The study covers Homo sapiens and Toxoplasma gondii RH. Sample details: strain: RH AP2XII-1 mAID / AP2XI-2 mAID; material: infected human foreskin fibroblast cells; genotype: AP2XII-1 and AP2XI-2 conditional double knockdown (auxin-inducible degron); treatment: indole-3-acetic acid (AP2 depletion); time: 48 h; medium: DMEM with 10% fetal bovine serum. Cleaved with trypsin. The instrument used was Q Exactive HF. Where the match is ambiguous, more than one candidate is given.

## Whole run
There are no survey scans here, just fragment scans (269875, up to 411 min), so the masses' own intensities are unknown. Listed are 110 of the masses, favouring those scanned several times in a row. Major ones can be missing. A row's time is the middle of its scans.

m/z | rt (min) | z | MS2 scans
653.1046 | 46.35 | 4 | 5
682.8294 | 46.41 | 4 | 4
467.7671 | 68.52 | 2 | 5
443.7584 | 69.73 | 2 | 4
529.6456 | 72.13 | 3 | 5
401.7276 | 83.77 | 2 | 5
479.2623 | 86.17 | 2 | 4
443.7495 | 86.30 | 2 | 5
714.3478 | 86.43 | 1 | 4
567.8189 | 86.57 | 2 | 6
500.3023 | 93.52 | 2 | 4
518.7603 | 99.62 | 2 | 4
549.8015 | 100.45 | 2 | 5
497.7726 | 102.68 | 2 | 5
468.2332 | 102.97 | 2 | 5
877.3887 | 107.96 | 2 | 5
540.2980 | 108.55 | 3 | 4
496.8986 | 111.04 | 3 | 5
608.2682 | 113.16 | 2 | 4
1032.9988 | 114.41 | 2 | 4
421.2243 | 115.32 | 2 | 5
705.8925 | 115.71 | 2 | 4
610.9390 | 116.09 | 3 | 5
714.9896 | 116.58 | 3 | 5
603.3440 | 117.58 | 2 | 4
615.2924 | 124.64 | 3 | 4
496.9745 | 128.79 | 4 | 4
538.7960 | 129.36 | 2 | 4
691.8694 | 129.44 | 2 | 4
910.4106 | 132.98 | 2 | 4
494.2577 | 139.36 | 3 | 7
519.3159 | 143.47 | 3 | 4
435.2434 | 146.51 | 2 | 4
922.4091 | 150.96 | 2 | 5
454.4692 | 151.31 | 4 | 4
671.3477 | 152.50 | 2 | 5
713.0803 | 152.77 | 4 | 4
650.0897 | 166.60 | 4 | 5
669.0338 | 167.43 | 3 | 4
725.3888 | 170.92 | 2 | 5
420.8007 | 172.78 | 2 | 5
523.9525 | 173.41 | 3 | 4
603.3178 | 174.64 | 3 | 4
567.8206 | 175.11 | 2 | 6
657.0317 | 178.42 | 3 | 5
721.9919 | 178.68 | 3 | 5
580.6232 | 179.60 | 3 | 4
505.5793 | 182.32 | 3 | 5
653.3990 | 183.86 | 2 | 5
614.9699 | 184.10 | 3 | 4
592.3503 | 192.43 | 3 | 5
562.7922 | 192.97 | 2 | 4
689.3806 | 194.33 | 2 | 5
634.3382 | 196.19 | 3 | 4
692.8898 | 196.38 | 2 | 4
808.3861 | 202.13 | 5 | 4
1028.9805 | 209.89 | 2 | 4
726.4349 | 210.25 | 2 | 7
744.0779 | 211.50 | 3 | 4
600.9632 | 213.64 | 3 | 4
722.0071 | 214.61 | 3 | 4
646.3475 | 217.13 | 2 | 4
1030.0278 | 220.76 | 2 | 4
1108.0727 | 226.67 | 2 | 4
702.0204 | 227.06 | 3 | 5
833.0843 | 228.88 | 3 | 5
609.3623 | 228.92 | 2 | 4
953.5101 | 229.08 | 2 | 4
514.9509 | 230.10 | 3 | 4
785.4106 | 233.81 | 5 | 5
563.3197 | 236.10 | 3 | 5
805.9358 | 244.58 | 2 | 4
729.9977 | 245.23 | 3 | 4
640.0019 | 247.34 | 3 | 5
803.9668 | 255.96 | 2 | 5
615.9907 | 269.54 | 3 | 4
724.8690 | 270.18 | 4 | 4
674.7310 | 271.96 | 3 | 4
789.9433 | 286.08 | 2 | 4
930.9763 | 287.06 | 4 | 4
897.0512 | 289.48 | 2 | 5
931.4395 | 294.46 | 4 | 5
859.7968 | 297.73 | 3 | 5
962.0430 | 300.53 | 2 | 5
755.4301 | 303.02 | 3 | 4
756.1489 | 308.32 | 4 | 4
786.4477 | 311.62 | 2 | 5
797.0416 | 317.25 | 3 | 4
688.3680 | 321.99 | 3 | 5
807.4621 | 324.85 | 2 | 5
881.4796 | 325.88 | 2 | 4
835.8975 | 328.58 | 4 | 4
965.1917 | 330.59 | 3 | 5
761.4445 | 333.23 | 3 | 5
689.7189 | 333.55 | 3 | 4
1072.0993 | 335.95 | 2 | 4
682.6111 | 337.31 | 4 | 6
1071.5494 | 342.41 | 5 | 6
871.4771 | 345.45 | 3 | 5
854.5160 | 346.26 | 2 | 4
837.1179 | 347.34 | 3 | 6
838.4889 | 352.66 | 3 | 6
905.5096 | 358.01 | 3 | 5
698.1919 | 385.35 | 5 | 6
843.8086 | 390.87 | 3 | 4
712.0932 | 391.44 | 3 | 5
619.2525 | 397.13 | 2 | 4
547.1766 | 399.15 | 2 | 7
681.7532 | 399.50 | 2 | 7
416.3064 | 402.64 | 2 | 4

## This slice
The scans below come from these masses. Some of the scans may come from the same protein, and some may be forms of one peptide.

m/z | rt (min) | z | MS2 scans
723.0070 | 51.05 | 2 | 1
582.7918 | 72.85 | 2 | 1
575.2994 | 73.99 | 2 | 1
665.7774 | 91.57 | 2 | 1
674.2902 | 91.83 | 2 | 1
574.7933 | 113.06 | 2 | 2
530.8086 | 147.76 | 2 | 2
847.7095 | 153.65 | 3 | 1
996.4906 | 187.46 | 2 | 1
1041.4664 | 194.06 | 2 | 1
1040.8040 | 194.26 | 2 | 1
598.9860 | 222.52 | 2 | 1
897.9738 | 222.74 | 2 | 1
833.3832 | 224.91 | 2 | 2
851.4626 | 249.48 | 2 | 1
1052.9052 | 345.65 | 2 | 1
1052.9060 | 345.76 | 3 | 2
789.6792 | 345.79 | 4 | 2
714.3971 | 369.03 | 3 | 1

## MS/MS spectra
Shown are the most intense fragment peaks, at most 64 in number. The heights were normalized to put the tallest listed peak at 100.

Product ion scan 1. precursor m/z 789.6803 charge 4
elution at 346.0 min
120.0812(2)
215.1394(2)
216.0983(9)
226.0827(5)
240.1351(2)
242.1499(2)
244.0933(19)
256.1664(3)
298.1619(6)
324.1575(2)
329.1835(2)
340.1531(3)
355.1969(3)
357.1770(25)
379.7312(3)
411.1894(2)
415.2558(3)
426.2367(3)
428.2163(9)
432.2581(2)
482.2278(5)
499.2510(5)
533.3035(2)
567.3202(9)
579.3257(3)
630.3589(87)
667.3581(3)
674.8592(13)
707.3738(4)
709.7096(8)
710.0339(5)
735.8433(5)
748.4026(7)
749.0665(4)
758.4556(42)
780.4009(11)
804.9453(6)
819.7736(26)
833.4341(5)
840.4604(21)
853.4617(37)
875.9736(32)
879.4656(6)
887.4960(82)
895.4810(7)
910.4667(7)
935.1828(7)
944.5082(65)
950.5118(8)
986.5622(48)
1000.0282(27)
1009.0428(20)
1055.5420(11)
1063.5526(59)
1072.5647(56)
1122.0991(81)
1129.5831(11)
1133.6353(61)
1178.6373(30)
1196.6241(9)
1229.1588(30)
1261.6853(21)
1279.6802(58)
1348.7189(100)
Best hit: NELAAVTTLVQQHAAFISQFVEKPTTVGR [0.99]
From: Putative transmembrane protein (BN1205_013650, A0A0F7UTX0, Toxoplasma gondii)
Annotated peaks: y4 at 432.26, y5 at 533.30, y6 at 630.36, y7 at 758.46, y7 2+ at 379.73, y8 at 887.50, y9 at 986.56, y10 at 1133.64, y10 2+ at 567.32, y11 at 1261.69, y12 at 1348.72, y12 2+ at 674.86, y14 2+ at 804.95, y15 2+ at 840.46, y16 2+ at 875.97, y17 2+ at 944.51, y19 2+ at 1072.56, y20 2+ at 1122.10, y20 3+ at 748.40, y21 2+ at 1178.64, y22 2+ at 1229.16, y22 3+ at 819.77, y23 2+ at 1279.68, y23 3+ at 853.46, b2 at 244.09, b3 at 357.18, b4 at 428.22, b5 at 499.25, y18-NH3 2+ at 1000.03, y19-H2O 2+ at 1063.55, b2-H2O at 226.08, b3-NH3 at 340.15, b4-NH3 at 411.19, b5-NH3 at 482.23, b9-H2O at 895.48, a2 at 216.10, a3 at 329.18, internal TL at 215.14, internal AAV at 242.15, internal LAA at 256.17, internal EKP at 355.20, internal VTTL at 415.26, imm(F) at 120.08

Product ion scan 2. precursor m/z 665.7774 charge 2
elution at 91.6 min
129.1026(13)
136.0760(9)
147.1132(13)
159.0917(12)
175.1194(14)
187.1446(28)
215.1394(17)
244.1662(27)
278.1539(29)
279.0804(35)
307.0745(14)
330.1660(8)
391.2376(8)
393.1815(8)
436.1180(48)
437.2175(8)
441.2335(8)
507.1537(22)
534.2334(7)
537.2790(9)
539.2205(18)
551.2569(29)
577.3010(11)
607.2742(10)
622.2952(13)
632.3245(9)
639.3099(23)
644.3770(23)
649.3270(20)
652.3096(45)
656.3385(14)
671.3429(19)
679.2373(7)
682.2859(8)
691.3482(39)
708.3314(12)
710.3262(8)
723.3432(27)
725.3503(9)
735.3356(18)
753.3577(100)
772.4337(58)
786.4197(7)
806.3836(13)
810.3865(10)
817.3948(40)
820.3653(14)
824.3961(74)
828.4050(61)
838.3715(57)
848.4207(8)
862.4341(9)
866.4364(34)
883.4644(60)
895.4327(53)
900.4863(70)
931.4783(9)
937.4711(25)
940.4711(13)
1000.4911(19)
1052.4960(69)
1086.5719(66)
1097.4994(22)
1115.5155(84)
Best hit: C[Pyro-carbamidomethyl]YEAATC[Carbamidomethyl]TFPK [0.75]
From: Ribosomal protein RPL23A (BN1205_035880, A0A125YU31, Toxoplasma gondii), if the peptide is right
Annotated peaks: y1 at 147.11, y2 at 244.17, y3 at 391.24, y5 at 652.31, y6 at 753.36, y7 at 824.40, y8 at 895.43, b2 at 307.07, b3 at 436.12, b4 at 507.15, b6 at 679.24, y1-H2O at 129.10, y7-H2O at 806.38, a2 at 279.08, imm(Y) at 136.08

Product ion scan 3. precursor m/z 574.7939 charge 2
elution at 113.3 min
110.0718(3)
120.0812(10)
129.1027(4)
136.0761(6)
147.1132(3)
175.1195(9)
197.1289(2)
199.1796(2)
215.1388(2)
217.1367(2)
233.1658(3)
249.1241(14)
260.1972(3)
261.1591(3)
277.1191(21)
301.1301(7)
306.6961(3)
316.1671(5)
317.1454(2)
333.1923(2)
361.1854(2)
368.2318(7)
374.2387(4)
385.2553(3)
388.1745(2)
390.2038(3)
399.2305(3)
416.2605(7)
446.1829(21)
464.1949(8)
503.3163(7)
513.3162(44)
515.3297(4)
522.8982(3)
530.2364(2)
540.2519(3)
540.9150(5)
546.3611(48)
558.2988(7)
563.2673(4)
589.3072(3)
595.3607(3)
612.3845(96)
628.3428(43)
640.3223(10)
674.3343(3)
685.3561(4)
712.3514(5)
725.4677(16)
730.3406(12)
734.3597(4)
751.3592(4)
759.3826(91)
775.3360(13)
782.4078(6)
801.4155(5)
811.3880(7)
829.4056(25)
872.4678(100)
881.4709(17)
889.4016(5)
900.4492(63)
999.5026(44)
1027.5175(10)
Best hit: FEIMDGAPIR [0.99]
From: Vacuolar protein sorting-associated protein 26 (TGVEG_263500, V4Z8Z4, Toxoplasma gondii)
Annotated peaks: y1 at 175.12, y3 at 385.26, y5 at 513.32, y6 at 628.34, y7 at 759.38, y8 at 872.47, b2 at 277.12, b3 at 390.20, y3-NH3 at 368.23, a2 at 249.12, imm(F) at 120.08
Probable second peptide in the scan: KEQTADGVAVIPVLQR [z=3] - y3 at 416.26, y4 at 515.33, y5 at 612.38, y6 at 725.47, b7 at 730.34, b8 at 829.41, b9 at 900.45

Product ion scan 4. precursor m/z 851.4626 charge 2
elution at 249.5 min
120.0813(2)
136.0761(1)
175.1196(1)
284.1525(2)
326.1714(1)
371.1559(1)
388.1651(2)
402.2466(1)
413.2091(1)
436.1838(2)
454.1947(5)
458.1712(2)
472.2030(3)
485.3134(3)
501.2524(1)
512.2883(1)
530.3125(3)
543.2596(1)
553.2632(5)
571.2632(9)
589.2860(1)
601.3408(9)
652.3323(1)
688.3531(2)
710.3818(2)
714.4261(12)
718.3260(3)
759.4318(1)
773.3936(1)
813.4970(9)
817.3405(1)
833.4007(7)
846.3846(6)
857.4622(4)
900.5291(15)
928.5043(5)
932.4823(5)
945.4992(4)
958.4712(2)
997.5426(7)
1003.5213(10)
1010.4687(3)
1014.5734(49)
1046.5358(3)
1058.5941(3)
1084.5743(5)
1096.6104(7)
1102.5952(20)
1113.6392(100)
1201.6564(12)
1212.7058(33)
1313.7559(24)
Best hit: SAETTVVNSVLAQLGGR [0.99]
From: Putative transmembrane protein (BN1205_013650, A0A0F7UTX0, Toxoplasma gondii)
Annotated peaks: y1 at 175.12, y4 at 402.25, y6 at 601.34, y7 at 714.43, y8 at 813.50, y9 at 900.53, y10 at 1014.57, y11 at 1113.64, y12 at 1212.71, y13 at 1313.76, b6 at 589.29, b7 at 688.35, y10-NH3 at 997.54, y11-NH3 at 1096.61, b4-H2O at 371.16, b5-H2O at 472.20

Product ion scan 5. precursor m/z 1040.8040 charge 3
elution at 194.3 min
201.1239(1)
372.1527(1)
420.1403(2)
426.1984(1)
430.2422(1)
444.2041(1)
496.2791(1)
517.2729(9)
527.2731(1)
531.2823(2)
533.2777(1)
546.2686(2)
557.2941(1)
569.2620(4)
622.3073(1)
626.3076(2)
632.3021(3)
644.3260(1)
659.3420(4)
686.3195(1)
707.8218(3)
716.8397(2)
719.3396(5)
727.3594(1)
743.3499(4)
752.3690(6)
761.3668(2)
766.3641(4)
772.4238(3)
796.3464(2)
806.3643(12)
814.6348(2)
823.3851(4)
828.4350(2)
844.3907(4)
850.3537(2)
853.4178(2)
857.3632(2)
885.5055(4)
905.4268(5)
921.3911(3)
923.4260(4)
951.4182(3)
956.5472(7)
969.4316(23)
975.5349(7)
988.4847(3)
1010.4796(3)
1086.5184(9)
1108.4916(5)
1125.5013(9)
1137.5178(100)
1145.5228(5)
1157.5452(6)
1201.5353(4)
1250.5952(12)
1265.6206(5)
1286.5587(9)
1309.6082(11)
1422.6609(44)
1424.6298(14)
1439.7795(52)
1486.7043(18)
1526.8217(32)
Best hit: TLFDC[Carbamidomethyl]SSQGGAFDIAQGDLPAYSSDSPTGR [0.90]
From: Putative transmembrane protein (BN1205_013650, A0A0F7UTX0, Toxoplasma gondii)
Annotated peaks: y4 at 430.24, y5 at 517.27, y6 at 632.30, y7 at 719.34, y8 at 806.36, y9 at 969.43, y11 at 1137.52, y11 2+ at 569.26, y12 at 1250.60, y14 at 1422.66, y9-H2O at 951.42, b8-H2O at 921.39, internal AQGD at 372.15

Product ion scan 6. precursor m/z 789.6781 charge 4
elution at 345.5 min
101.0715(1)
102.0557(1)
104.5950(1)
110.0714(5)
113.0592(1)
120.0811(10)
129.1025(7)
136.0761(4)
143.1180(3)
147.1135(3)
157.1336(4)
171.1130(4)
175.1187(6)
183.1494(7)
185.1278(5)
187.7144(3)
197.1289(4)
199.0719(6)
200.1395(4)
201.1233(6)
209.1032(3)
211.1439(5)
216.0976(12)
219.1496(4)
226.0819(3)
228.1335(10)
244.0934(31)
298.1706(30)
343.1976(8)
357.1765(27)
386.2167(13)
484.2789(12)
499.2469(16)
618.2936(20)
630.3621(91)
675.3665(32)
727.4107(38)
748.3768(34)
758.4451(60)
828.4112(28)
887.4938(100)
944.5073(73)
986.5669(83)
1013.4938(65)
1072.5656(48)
The same precursor as scan 1. Shared peaks include scan 1's b3, b5, y6, y7, y8, y9, y17 2+ and y19 2+.
Best hit: NELAAVTTLVQQHAAFISQFVEKPTTVGR [0.90]
From: Putative transmembrane protein (BN1205_013650, A0A0F7UTX0, Toxoplasma gondii)
Annotated peaks: y1 at 175.12, y6 at 630.36, y7 at 758.45, y8 at 887.49, y9 at 986.57, y17 2+ at 944.51, y19 2+ at 1072.57, b2 at 244.09, b3 at 357.18, b5 at 499.25, b2-H2O at 226.08, a2 at 216.10, internal AV-CO at 143.12, internal LA-CO at 157.13, internal AV at 171.11, internal LA at 185.13, internal VQ-CO at 200.14, internal VT at 201.12, internal HA at 209.10, internal VQ at 228.13, internal AAVT at 343.20, imm(Q) at 101.07, imm(E) at 102.06, imm(H) at 110.07, imm(F) at 120.08

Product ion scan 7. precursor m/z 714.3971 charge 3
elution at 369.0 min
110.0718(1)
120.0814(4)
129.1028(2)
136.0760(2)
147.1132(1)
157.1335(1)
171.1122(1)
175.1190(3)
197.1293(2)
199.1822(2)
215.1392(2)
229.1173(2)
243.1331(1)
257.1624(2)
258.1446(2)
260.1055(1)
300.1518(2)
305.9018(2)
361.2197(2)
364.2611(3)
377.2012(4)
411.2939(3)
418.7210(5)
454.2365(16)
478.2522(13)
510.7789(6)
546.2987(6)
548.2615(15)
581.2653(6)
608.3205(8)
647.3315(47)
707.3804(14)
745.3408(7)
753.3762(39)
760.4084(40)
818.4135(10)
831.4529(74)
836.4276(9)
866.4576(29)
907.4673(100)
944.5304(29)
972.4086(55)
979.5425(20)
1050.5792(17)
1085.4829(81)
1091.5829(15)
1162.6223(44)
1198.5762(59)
Best hit: TQGHALVEALAAILFQTTEK [0.99]
From: ubiquitinyl hydrolase 1 (TGVEG_286800, V4YQX6, Toxoplasma gondii)
Annotated peaks: y1 at 147.11, y3 at 377.20, y4 at 478.25, y6 at 753.38, y7 at 866.46, y8 at 979.54, y9 at 1050.58, b6 at 608.32, b7 at 707.38, b8 at 836.43, b8 2+ at 418.72, b9 at 907.47, b9 2+ at 454.24, b10 2+ at 510.78, b11 at 1091.58, b11 2+ at 546.30, b12 at 1162.62, y1-H2O at 129.10, y2-H2O at 258.14, b8-H2O at 818.41, internal VE at 229.12, imm(H) at 110.07, imm(F) at 120.08

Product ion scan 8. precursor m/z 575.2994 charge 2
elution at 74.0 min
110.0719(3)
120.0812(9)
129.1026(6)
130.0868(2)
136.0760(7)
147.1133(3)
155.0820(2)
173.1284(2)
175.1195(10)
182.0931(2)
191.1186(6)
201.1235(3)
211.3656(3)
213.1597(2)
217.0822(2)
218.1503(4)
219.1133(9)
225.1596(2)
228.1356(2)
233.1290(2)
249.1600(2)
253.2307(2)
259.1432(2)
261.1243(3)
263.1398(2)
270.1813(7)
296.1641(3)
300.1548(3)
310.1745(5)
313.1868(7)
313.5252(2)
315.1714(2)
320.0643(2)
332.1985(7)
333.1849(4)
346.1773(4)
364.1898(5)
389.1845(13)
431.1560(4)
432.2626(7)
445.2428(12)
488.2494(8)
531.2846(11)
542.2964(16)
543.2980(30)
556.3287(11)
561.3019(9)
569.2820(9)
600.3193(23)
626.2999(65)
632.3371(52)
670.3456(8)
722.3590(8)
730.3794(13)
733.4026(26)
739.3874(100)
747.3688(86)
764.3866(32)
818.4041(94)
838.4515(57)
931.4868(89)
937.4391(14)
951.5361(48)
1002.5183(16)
Best hit: FALADAEVASR [0.99]
From: Putative transmembrane protein (BN1205_013650, A0A0F7UTX0, Toxoplasma gondii)
Annotated peaks: y1 at 175.12, y3 at 333.18, y4 at 432.26, y5 at 561.30, y6 at 632.34, y7 at 747.37, y8 at 818.40, y9 at 931.49, y10 at 1002.52, b2 at 219.11, b3 at 332.20, a2 at 191.12, internal LAD at 300.15, imm(F) at 120.08

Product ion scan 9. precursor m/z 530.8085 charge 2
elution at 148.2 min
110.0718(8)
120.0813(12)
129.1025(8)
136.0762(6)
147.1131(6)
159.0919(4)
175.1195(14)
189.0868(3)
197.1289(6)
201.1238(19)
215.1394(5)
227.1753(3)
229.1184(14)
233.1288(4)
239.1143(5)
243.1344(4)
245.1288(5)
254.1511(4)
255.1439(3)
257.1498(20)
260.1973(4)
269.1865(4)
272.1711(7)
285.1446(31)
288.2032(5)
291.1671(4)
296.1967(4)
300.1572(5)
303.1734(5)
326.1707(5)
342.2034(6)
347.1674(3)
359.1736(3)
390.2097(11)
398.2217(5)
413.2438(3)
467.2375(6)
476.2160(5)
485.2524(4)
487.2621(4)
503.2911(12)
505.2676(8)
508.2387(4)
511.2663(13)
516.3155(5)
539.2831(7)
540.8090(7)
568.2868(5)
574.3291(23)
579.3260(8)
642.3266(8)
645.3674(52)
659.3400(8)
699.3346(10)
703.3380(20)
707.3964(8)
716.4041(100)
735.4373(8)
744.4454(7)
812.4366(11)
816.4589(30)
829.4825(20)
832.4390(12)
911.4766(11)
Best hit: DLLAAALGASR via the M+3 peak [0.99]
From: ubiquitinyl hydrolase 1 (TGVEG_286800, V4YQX6, Toxoplasma gondii)
Annotated peaks: y1 at 175.12, y4 at 390.21, y5 at 503.29, y6 at 574.33, y7 at 645.37, y8 at 716.40, y9 at 829.48, b2 at 229.12, b3 at 342.20, b4 at 413.24, y2-NH3 at 245.13, b8-H2O at 707.40, a2 at 201.12, internal LL at 227.18

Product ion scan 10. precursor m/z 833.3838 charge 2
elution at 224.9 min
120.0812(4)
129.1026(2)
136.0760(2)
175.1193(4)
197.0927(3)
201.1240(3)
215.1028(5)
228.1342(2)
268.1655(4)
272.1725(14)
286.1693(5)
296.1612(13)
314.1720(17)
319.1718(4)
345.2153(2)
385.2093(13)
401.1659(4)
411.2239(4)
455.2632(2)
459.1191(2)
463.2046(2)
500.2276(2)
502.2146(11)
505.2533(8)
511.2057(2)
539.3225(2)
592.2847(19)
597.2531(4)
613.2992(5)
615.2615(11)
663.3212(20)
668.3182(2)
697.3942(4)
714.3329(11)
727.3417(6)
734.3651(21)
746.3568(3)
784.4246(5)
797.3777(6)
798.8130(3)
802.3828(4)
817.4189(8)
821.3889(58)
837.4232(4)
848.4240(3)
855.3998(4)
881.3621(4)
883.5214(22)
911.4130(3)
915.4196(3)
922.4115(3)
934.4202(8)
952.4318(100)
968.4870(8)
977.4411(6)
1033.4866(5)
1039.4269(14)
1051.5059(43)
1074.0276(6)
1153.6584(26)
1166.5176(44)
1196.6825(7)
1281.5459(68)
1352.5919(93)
Best hit: [Acetyl]-ATVADDVMSAASWGSR [0.99]
From: Metal cation transporter, ZIP family protein (BN1205_072990, B9PKE2, Toxoplasma gondii)
Annotated peaks: y1 at 175.12, y3 at 319.17, y4 at 505.25, y5 at 592.28, y6 at 663.32, y7 at 734.37, y8 at 821.39, y9 at 952.43, y10 at 1051.51, y11 at 1166.52, y12 at 1281.55, y13 at 1352.59, b2 at 215.10, b3 at 314.17, b4 at 385.21, b6 at 615.26, b7 at 714.33, y9-H2O at 934.42, y10-H2O at 1033.49, b2-H2O at 197.09, b3-H2O at 296.16, b6-H2O at 597.25, internal TV at 201.12, internal VADD at 401.17

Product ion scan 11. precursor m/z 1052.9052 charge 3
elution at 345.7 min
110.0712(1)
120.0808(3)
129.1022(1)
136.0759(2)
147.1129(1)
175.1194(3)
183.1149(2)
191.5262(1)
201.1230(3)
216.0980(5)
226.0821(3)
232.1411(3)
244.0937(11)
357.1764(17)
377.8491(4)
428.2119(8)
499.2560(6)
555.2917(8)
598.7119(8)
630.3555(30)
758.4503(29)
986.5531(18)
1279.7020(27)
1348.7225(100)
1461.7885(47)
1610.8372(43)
Best hit: NELAAVTTLVQQHAAFISQFVEKPTTVGR via the M+1 peak [0.90]
From: Putative transmembrane protein (BN1205_013650, A0A0F7UTX0, Toxoplasma gondii)
Annotated peaks: y1 at 175.12, y2 at 232.14, y6 at 630.36, y7 at 758.45, y9 at 986.55, y12 at 1348.72, y13 at 1461.79, y23 2+ at 1279.70, b2 at 244.09, b3 at 357.18, b4 at 428.21, b5 at 499.26, b2-H2O at 226.08, a2 at 216.10, internal VT at 201.12, imm(H) at 110.07, imm(F) at 120.08

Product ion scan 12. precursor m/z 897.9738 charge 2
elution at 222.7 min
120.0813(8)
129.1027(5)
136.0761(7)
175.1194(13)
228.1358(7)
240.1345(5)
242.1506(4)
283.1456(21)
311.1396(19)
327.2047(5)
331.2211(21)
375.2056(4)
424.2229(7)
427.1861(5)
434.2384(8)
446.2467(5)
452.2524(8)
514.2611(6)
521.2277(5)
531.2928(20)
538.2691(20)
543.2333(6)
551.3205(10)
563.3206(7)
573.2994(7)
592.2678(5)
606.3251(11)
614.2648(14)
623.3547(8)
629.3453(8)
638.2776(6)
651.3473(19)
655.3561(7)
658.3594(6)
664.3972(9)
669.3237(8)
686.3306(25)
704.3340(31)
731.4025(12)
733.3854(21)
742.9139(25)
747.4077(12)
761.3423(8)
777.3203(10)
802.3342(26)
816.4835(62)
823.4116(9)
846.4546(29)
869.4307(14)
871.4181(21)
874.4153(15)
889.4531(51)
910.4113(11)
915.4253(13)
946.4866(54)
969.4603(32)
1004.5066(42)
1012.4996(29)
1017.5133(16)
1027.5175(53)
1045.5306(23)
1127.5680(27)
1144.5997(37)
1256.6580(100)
Best hit: YFLNLVLIDEEDRR [0.99]
From: Vacuolar protein sorting-associated protein 26 (TGVEG_263500, V4Z8Z4, Toxoplasma gondii)
Annotated peaks: y1 at 175.12, y2 at 331.22, y3 at 446.25, y5 at 704.33, y8 at 1045.53, y9 at 1144.60, y10 2+ at 629.35, y12 2+ at 742.91, b2 at 311.14, b3 at 424.22, b4 at 538.27, b5 at 651.35, y6-NH3 at 802.33, y7-NH3 at 915.43, y8-H2O at 1027.52, y8-H2O 2+ at 514.26, y9-NH3 at 1127.57, a2 at 283.15, a5 at 623.35, internal LN at 228.14, internal NLV at 327.20, internal FLN at 375.21, imm(F) at 120.08, imm(Y) at 136.08

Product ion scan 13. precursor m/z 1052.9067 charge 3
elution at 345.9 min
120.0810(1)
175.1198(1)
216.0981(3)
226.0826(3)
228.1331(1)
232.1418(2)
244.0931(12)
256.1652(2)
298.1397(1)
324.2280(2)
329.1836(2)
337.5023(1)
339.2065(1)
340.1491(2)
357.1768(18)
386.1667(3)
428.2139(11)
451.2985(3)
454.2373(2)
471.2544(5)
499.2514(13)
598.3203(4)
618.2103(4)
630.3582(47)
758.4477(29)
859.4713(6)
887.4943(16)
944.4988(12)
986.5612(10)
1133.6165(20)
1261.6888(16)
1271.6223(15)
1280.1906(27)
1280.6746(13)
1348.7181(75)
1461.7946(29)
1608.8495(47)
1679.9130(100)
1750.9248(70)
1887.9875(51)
Best hit: NELAAVTTLVQQHAAFISQFVEKPTTVGR via the M+1 peak [0.80]; else NELAAVTTLVQ[Deamidated]QHAAFISQFVEKPTTVGR [0.10]; else NELAAVTTLVQQ[Deamidated]HAAFISQFVEKPTTVGR [0.10]
A deamidated peptide is hard to tell from a heavier isotope of the unmodified one.
From: Putative transmembrane protein (BN1205_013650, A0A0F7UTX0, Toxoplasma gondii)
Annotated peaks for the leading candidate: y1 at 175.12, y2 at 232.14, y6 at 630.36, y7 at 758.45, y8 at 887.49, y9 at 986.56, y10 at 1133.62, y11 at 1261.69, y12 at 1348.72, y13 at 1461.79, y14 at 1608.85, y15 at 1679.91, y16 at 1750.92, y17 at 1887.99, y17 2+ at 944.50, b2 at 244.09, b3 at 357.18, b4 at 428.21, b5 at 499.25, b6 at 598.32, b2-H2O at 226.08, b3-NH3 at 340.15, a2 at 216.10, a3 at 329.18, a5 at 471.25, internal VQ at 228.13, internal LAA at 256.17, imm(F) at 120.08

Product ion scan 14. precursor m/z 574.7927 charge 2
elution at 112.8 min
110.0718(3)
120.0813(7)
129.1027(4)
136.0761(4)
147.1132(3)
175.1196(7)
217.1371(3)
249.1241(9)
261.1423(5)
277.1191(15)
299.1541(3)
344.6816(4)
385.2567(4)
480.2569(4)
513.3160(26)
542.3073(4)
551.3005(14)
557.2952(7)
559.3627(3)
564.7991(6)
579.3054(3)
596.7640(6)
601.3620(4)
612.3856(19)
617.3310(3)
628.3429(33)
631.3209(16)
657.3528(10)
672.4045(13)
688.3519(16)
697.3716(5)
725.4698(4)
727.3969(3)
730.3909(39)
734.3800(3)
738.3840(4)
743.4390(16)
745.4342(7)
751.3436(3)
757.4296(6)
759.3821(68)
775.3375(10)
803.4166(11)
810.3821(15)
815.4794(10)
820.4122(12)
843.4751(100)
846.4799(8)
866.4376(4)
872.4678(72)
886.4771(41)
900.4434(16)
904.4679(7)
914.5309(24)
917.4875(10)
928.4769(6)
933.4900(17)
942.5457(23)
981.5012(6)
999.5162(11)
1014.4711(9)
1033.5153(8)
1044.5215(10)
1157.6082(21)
The same precursor as scan 3. The peaks in common include scan 3's b2, y1, y3, y5, y6, y7 and y8.
Best hit: FEIMDGAPIR [0.99]
From: Vacuolar protein sorting-associated protein 26 (TGVEG_263500, V4Z8Z4, Toxoplasma gondii)
Annotated peaks: y1 at 175.12, y3 at 385.26, y5 at 513.32, y6 at 628.34, y7 at 759.38, y8 at 872.47, b2 at 277.12, a2 at 249.12, imm(F) at 120.08
Probable second peptide in the scan: KEQTADGVAVIPVLQR [z=3] - y5 at 612.39, y6 at 725.47, b9 at 900.44, b10 at 999.52

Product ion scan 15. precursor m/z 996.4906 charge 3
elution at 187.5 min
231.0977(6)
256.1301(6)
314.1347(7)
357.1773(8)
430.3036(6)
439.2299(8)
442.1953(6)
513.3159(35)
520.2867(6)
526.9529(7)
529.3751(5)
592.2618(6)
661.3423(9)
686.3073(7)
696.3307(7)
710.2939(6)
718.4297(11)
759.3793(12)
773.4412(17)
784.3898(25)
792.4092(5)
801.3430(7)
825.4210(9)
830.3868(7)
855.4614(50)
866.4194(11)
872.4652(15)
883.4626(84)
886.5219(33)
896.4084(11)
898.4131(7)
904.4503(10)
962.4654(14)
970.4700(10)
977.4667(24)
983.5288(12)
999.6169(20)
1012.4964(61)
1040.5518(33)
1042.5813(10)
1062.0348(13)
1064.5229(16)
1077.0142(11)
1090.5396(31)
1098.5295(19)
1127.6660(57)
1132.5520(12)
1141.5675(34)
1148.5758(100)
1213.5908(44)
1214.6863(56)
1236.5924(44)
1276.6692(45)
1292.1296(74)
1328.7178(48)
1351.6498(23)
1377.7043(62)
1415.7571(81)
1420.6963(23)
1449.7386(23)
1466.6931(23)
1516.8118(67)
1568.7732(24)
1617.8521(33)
Best hit: TETAGTGSSAVTDSETLTKFEIMDGAPIR via the M+2 peak [0.90]
From: Vacuolar protein sorting-associated protein 26 (TGVEG_263500, V4Z8Z4, Toxoplasma gondii)
Annotated peaks: y5 at 513.32, y7 at 759.38, y8 at 872.47, y10 at 1148.58, y11 at 1276.67, y12 at 1377.70, y16 2+ at 904.45, y18 2+ at 1012.50, y19 2+ at 1062.03, y25 2+ at 1292.13, b2 at 231.10, y21-NH3 2+ at 1132.55, b3-H2O at 314.13, b5-H2O at 442.20

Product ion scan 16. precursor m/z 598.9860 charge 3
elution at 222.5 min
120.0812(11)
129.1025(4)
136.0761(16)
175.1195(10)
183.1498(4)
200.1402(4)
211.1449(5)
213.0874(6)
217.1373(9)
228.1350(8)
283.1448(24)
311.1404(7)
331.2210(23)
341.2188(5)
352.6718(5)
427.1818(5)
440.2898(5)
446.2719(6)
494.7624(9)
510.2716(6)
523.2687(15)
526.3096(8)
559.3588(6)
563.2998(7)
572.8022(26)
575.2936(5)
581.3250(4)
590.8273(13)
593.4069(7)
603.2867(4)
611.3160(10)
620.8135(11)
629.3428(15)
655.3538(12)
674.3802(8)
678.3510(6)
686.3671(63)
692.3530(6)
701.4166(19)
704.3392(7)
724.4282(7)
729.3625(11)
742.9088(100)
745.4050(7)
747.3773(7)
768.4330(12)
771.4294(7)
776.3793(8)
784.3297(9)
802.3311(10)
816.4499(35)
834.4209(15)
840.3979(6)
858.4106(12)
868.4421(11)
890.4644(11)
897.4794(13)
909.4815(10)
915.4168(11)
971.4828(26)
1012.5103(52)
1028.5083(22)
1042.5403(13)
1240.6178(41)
The same neutral mass as scan 12, in a different charge state and at about the same time. Shared peaks include that scan's b2, y1, y2, y5, y10 2+ and y12 2+.
Best hit: YFLNLVLIDEEDRR [0.99]
From: Vacuolar protein sorting-associated protein 26 (TGVEG_263500, V4Z8Z4, Toxoplasma gondii)
Annotated peaks: y1 at 175.12, y2 at 331.22, y4 at 575.29, y5 at 704.34, y5 2+ at 352.67, y8 2+ at 523.27, y9 2+ at 572.80, y10 2+ at 629.34, y11 2+ at 686.37, y12 2+ at 742.91, y13 2+ at 816.45, b2 at 311.14, y6-NH3 at 802.33, y7-NH3 at 915.42, y8-NH3 at 1028.51, a2 at 283.14, internal LN-CO at 200.14, internal LN at 228.14, internal LNL at 341.22, internal LNLV at 440.29, imm(F) at 120.08, imm(Y) at 136.08

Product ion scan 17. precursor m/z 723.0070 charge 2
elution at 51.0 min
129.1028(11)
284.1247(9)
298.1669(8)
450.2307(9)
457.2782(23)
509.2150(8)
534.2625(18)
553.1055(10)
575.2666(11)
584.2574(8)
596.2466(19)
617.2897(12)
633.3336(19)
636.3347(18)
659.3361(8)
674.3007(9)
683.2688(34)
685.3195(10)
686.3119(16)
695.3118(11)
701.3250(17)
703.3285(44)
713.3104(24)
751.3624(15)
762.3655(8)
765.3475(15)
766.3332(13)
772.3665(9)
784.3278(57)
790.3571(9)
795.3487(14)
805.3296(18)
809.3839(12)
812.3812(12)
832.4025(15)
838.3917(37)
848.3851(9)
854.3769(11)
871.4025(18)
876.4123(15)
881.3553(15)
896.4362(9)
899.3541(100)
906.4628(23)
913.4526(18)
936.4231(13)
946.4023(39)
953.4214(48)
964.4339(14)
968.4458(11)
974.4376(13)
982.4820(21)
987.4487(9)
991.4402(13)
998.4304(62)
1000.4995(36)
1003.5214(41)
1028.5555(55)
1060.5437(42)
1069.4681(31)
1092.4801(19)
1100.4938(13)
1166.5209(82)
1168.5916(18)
Best hit: unknown

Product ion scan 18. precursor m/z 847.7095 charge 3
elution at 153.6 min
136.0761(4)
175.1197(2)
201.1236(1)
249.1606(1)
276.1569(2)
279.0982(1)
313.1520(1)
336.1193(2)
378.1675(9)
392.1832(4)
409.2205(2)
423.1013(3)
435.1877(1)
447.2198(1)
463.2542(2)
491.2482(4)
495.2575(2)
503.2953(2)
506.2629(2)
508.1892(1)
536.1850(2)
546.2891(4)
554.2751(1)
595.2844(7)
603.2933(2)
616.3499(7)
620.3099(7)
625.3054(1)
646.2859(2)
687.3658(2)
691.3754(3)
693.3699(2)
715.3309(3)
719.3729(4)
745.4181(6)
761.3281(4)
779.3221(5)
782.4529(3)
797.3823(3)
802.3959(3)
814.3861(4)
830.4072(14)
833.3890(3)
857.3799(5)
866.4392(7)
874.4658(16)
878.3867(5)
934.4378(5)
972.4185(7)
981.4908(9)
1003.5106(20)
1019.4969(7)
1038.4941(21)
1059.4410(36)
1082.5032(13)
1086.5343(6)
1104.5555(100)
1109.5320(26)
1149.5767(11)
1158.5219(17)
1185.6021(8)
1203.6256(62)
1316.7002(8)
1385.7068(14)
Best hit: no peptide assigned
Part of the spectrum fits: VDYLVTEEEINLTR [z=2] - y1 at 175.12, b3 at 378.17, b4 at 491.25, y4 at 503.30, y6 at 745.42, y7 at 874.47, y8 at 1003.51, y9 at 1104.56, y10 at 1203.63, y11 at 1316.70

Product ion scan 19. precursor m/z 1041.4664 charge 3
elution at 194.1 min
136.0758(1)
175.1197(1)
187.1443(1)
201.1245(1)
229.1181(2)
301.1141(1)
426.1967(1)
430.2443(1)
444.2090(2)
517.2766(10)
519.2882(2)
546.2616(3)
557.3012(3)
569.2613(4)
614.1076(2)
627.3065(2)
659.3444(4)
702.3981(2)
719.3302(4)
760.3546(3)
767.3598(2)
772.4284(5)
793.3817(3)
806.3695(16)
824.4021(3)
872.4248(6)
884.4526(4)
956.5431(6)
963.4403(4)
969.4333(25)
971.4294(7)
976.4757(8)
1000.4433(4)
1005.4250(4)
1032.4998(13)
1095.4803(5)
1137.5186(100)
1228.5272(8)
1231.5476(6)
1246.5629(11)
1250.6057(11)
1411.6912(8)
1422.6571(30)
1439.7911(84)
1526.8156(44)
Best hit: TLFDC[Carbamidomethyl]SSQGGAFDIAQGDLPAYSSDSPTGR via the M+2 peak [0.40]; else TLFDC[Carbamidomethyl]SSQ[Deamidated]GGAFDIAQGDLPAYSSDSPTGR via the M+1 peak [0.25]; else TLFDC[Carbamidomethyl]SSQGGAFDIAQ[Deamidated]GDLPAYSSDSPTGR via the M+1 peak [0.25]
A deamidated peptide is hard to tell from a heavier isotope of the unmodified one.
From: Putative transmembrane protein (BN1205_013650, A0A0F7UTX0, Toxoplasma gondii)
Annotated peaks for the leading candidate: y1 at 175.12, y4 at 430.24, y5 at 517.28, y7 at 719.33, y8 at 806.37, y9 at 969.43, y11 at 1137.52, y11 2+ at 569.26, y12 at 1250.61, y14 at 1422.66, a2 at 187.14, internal DI-CO at 201.12, internal DI at 229.12, internal QGD at 301.11, imm(Y) at 136.08

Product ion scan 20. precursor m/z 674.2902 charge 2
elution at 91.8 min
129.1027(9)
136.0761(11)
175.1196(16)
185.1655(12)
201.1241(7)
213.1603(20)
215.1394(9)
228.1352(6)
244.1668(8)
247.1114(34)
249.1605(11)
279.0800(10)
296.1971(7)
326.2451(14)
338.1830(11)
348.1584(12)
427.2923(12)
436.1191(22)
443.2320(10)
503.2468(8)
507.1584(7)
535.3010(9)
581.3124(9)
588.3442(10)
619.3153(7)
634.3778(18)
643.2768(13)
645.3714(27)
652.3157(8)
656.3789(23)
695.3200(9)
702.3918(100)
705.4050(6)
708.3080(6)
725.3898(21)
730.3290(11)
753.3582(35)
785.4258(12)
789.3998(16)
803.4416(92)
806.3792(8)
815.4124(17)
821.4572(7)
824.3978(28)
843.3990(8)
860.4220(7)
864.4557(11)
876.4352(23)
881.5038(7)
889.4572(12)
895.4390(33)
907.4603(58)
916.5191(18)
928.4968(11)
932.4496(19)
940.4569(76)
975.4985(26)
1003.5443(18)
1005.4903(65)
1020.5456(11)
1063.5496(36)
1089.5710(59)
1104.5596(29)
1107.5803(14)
Best hit: C[Carbamidomethyl]YEAATC[Carbamidomethyl]TFPK [0.90]
From: Ribosomal protein RPL23A (BN1205_035880, A0A125YU31, Toxoplasma gondii)
Annotated peaks: y2 at 244.17, y5 at 652.32, y6 at 753.36, y7 at 824.40, y8 at 895.44, y1-H2O at 129.10, imm(Y) at 136.08
Probable second peptide in the scan: LVANHVASDISLTGGSVVQR [z=3] - y1 at 175.12, b2 at 213.16, b5 at 535.30, y6 at 645.37, y7 at 702.39, b7 at 705.41, y8 at 803.44, y9 at 916.52, b10 at 1020.55, b11 at 1107.58

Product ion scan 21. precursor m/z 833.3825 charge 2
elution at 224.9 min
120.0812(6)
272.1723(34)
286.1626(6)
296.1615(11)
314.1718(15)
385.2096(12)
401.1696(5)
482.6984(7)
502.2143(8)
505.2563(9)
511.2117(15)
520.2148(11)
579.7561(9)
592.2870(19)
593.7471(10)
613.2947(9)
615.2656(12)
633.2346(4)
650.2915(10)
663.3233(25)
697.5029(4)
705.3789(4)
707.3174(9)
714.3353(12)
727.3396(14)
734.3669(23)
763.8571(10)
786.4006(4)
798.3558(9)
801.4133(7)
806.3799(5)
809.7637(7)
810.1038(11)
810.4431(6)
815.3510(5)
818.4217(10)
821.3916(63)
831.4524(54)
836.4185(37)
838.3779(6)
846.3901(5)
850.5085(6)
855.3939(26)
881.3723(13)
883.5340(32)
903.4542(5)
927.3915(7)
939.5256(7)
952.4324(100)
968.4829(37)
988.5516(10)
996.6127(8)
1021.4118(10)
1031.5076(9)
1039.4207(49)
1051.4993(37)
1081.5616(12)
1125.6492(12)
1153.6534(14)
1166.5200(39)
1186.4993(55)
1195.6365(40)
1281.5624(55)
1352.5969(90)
The same precursor as scan 10 and at about the same time. The peaks in common include that scan's y6, y7, y8, y9, y10, y11, y12 and y13.
Best hit: [Acetyl]-ATVADDVMSAASWGSR [0.99]
From: Metal cation transporter, ZIP family protein (BN1205_072990, B9PKE2, Toxoplasma gondii)
Annotated peaks: y4 at 505.26, y5 at 592.29, y6 at 663.32, y7 at 734.37, y8 at 821.39, y9 at 952.43, y10 at 1051.50, y11 at 1166.52, y12 at 1281.56, y13 at 1352.60, b3 at 314.17, b4 at 385.21, b6 at 615.27, b7 at 714.34, b3-H2O at 296.16, internal VADD at 401.17

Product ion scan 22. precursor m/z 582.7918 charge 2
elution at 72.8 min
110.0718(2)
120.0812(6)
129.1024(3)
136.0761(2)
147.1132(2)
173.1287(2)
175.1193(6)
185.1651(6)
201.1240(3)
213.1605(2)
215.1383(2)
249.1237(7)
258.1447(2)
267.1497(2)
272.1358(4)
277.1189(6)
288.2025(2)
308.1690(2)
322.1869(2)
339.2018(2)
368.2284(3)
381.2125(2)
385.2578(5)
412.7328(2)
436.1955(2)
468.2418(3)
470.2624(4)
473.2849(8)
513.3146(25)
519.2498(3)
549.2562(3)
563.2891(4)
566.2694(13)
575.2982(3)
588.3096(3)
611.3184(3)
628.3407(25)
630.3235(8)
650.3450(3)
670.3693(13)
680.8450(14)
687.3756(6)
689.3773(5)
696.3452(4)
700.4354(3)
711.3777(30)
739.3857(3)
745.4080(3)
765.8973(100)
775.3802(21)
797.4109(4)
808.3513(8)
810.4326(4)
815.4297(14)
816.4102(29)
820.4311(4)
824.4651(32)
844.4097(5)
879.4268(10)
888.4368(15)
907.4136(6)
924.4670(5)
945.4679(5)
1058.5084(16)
Compared with scan 3, the neutral mass is about 16.00 Da heavier. The peaks in common include scan 3's b2, y1, y3, y5 and y6. Moved by the same mass: that scan's y7 to 775.38.
Best hit: FEIM[Oxidation]DGAPIR [0.99]
From: Vacuolar protein sorting-associated protein 26 (TGVEG_263500, V4Z8Z4, Toxoplasma gondii)
Annotated peaks: y1 at 175.12, y2 at 288.20, y3 at 385.26, y5 at 513.31, y6 at 628.34, y7 at 775.38, b2 at 277.12, y3-NH3 at 368.23, y6-NH3 at 611.32, y7-CH4SO at 711.38, y8-CH4SO at 824.47, a2 at 249.12, imm(F) at 120.08
Probable second peptide in the scan: LVGLTGTREEVDQVAR [z=3] - b2 at 213.16, y4 at 473.28, y5 at 588.31, y6 at 687.38, y8 at 945.47

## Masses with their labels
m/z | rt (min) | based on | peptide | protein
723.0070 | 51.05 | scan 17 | unknown | -
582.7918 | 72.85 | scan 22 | FEIM[Oxidation]DGAPIR | Vacuolar protein sorting-associated protein 26 (V4Z8Z4)
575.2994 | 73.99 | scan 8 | FALADAEVASR | Putative transmembrane protein (A0A0F7UTX0)
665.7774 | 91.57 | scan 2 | C[Pyro-carbamidomethyl]YEAATC[Carbamidomethyl]TFPK (uncertain) | Ribosomal protein RPL23A (A0A125YU31), if the peptide is right
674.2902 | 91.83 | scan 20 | C[Carbamidomethyl]YEAATC[Carbamidomethyl]TFPK | Ribosomal protein RPL23A (A0A125YU31)
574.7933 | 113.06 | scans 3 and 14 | FEIMDGAPIR | Vacuolar protein sorting-associated protein 26 (V4Z8Z4)
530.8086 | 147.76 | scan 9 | DLLAAALGASR via the M+3 peak | ubiquitinyl hydrolase 1 (V4YQX6)
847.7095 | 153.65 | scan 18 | unknown | -
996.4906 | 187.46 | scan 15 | TETAGTGSSAVTDSETLTKFEIMDGAPIR via the M+2 peak | Vacuolar protein sorting-associated protein 26 (V4Z8Z4)
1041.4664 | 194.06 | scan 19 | TLFDC[Carbamidomethyl]SSQGGAFDIAQGDLPAYSSDSPTGR via the M+2 peak (uncertain) | Putative transmembrane protein (A0A0F7UTX0)
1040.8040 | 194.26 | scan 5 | TLFDC[Carbamidomethyl]SSQGGAFDIAQGDLPAYSSDSPTGR | Putative transmembrane protein (A0A0F7UTX0)
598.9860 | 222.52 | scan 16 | YFLNLVLIDEEDRR | Vacuolar protein sorting-associated protein 26 (V4Z8Z4)
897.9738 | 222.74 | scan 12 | YFLNLVLIDEEDRR | Vacuolar protein sorting-associated protein 26 (V4Z8Z4)
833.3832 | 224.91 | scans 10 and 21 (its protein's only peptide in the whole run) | [Acetyl]-ATVADDVMSAASWGSR | Metal cation transporter, ZIP family protein (B9PKE2) (rests on one peptide)
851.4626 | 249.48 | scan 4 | SAETTVVNSVLAQLGGR | Putative transmembrane protein (A0A0F7UTX0)
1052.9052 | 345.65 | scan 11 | NELAAVTTLVQQHAAFISQFVEKPTTVGR via the M+1 peak | Putative transmembrane protein (A0A0F7UTX0)
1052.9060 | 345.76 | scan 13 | NELAAVTTLVQQHAAFISQFVEKPTTVGR via the M+1 peak (uncertain) | Putative transmembrane protein (A0A0F7UTX0)
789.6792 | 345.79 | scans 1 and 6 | NELAAVTTLVQQHAAFISQFVEKPTTVGR | Putative transmembrane protein (A0A0F7UTX0)
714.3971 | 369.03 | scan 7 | TQGHALVEALAAILFQTTEK | ubiquitinyl hydrolase 1 (V4YQX6)

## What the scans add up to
- Scans 1, 4, 5, 6, 8, 11, 13 and 19: 4 peptides of Putative transmembrane protein (BN1205_013650, A0A0F7UTX0, Toxoplasma gondii). These scans cover residues 267-313, 331-359 and 387-397 of its 603 residues.
- Scans 3, 12, 14, 15, 16 and 22: 3 peptides of Vacuolar protein sorting-associated protein 26 (TGVEG_263500, V4Z8Z4, Toxoplasma gondii). These scans cover residues 282-310 and 340-353 of its 368 residues.
- Scans 7 and 9: 2 peptides of ubiquitinyl hydrolase 1 (TGVEG_286800, V4YQX6, Toxoplasma gondii). These scans cover residues 484-503 and 693-703 of its 847 residues.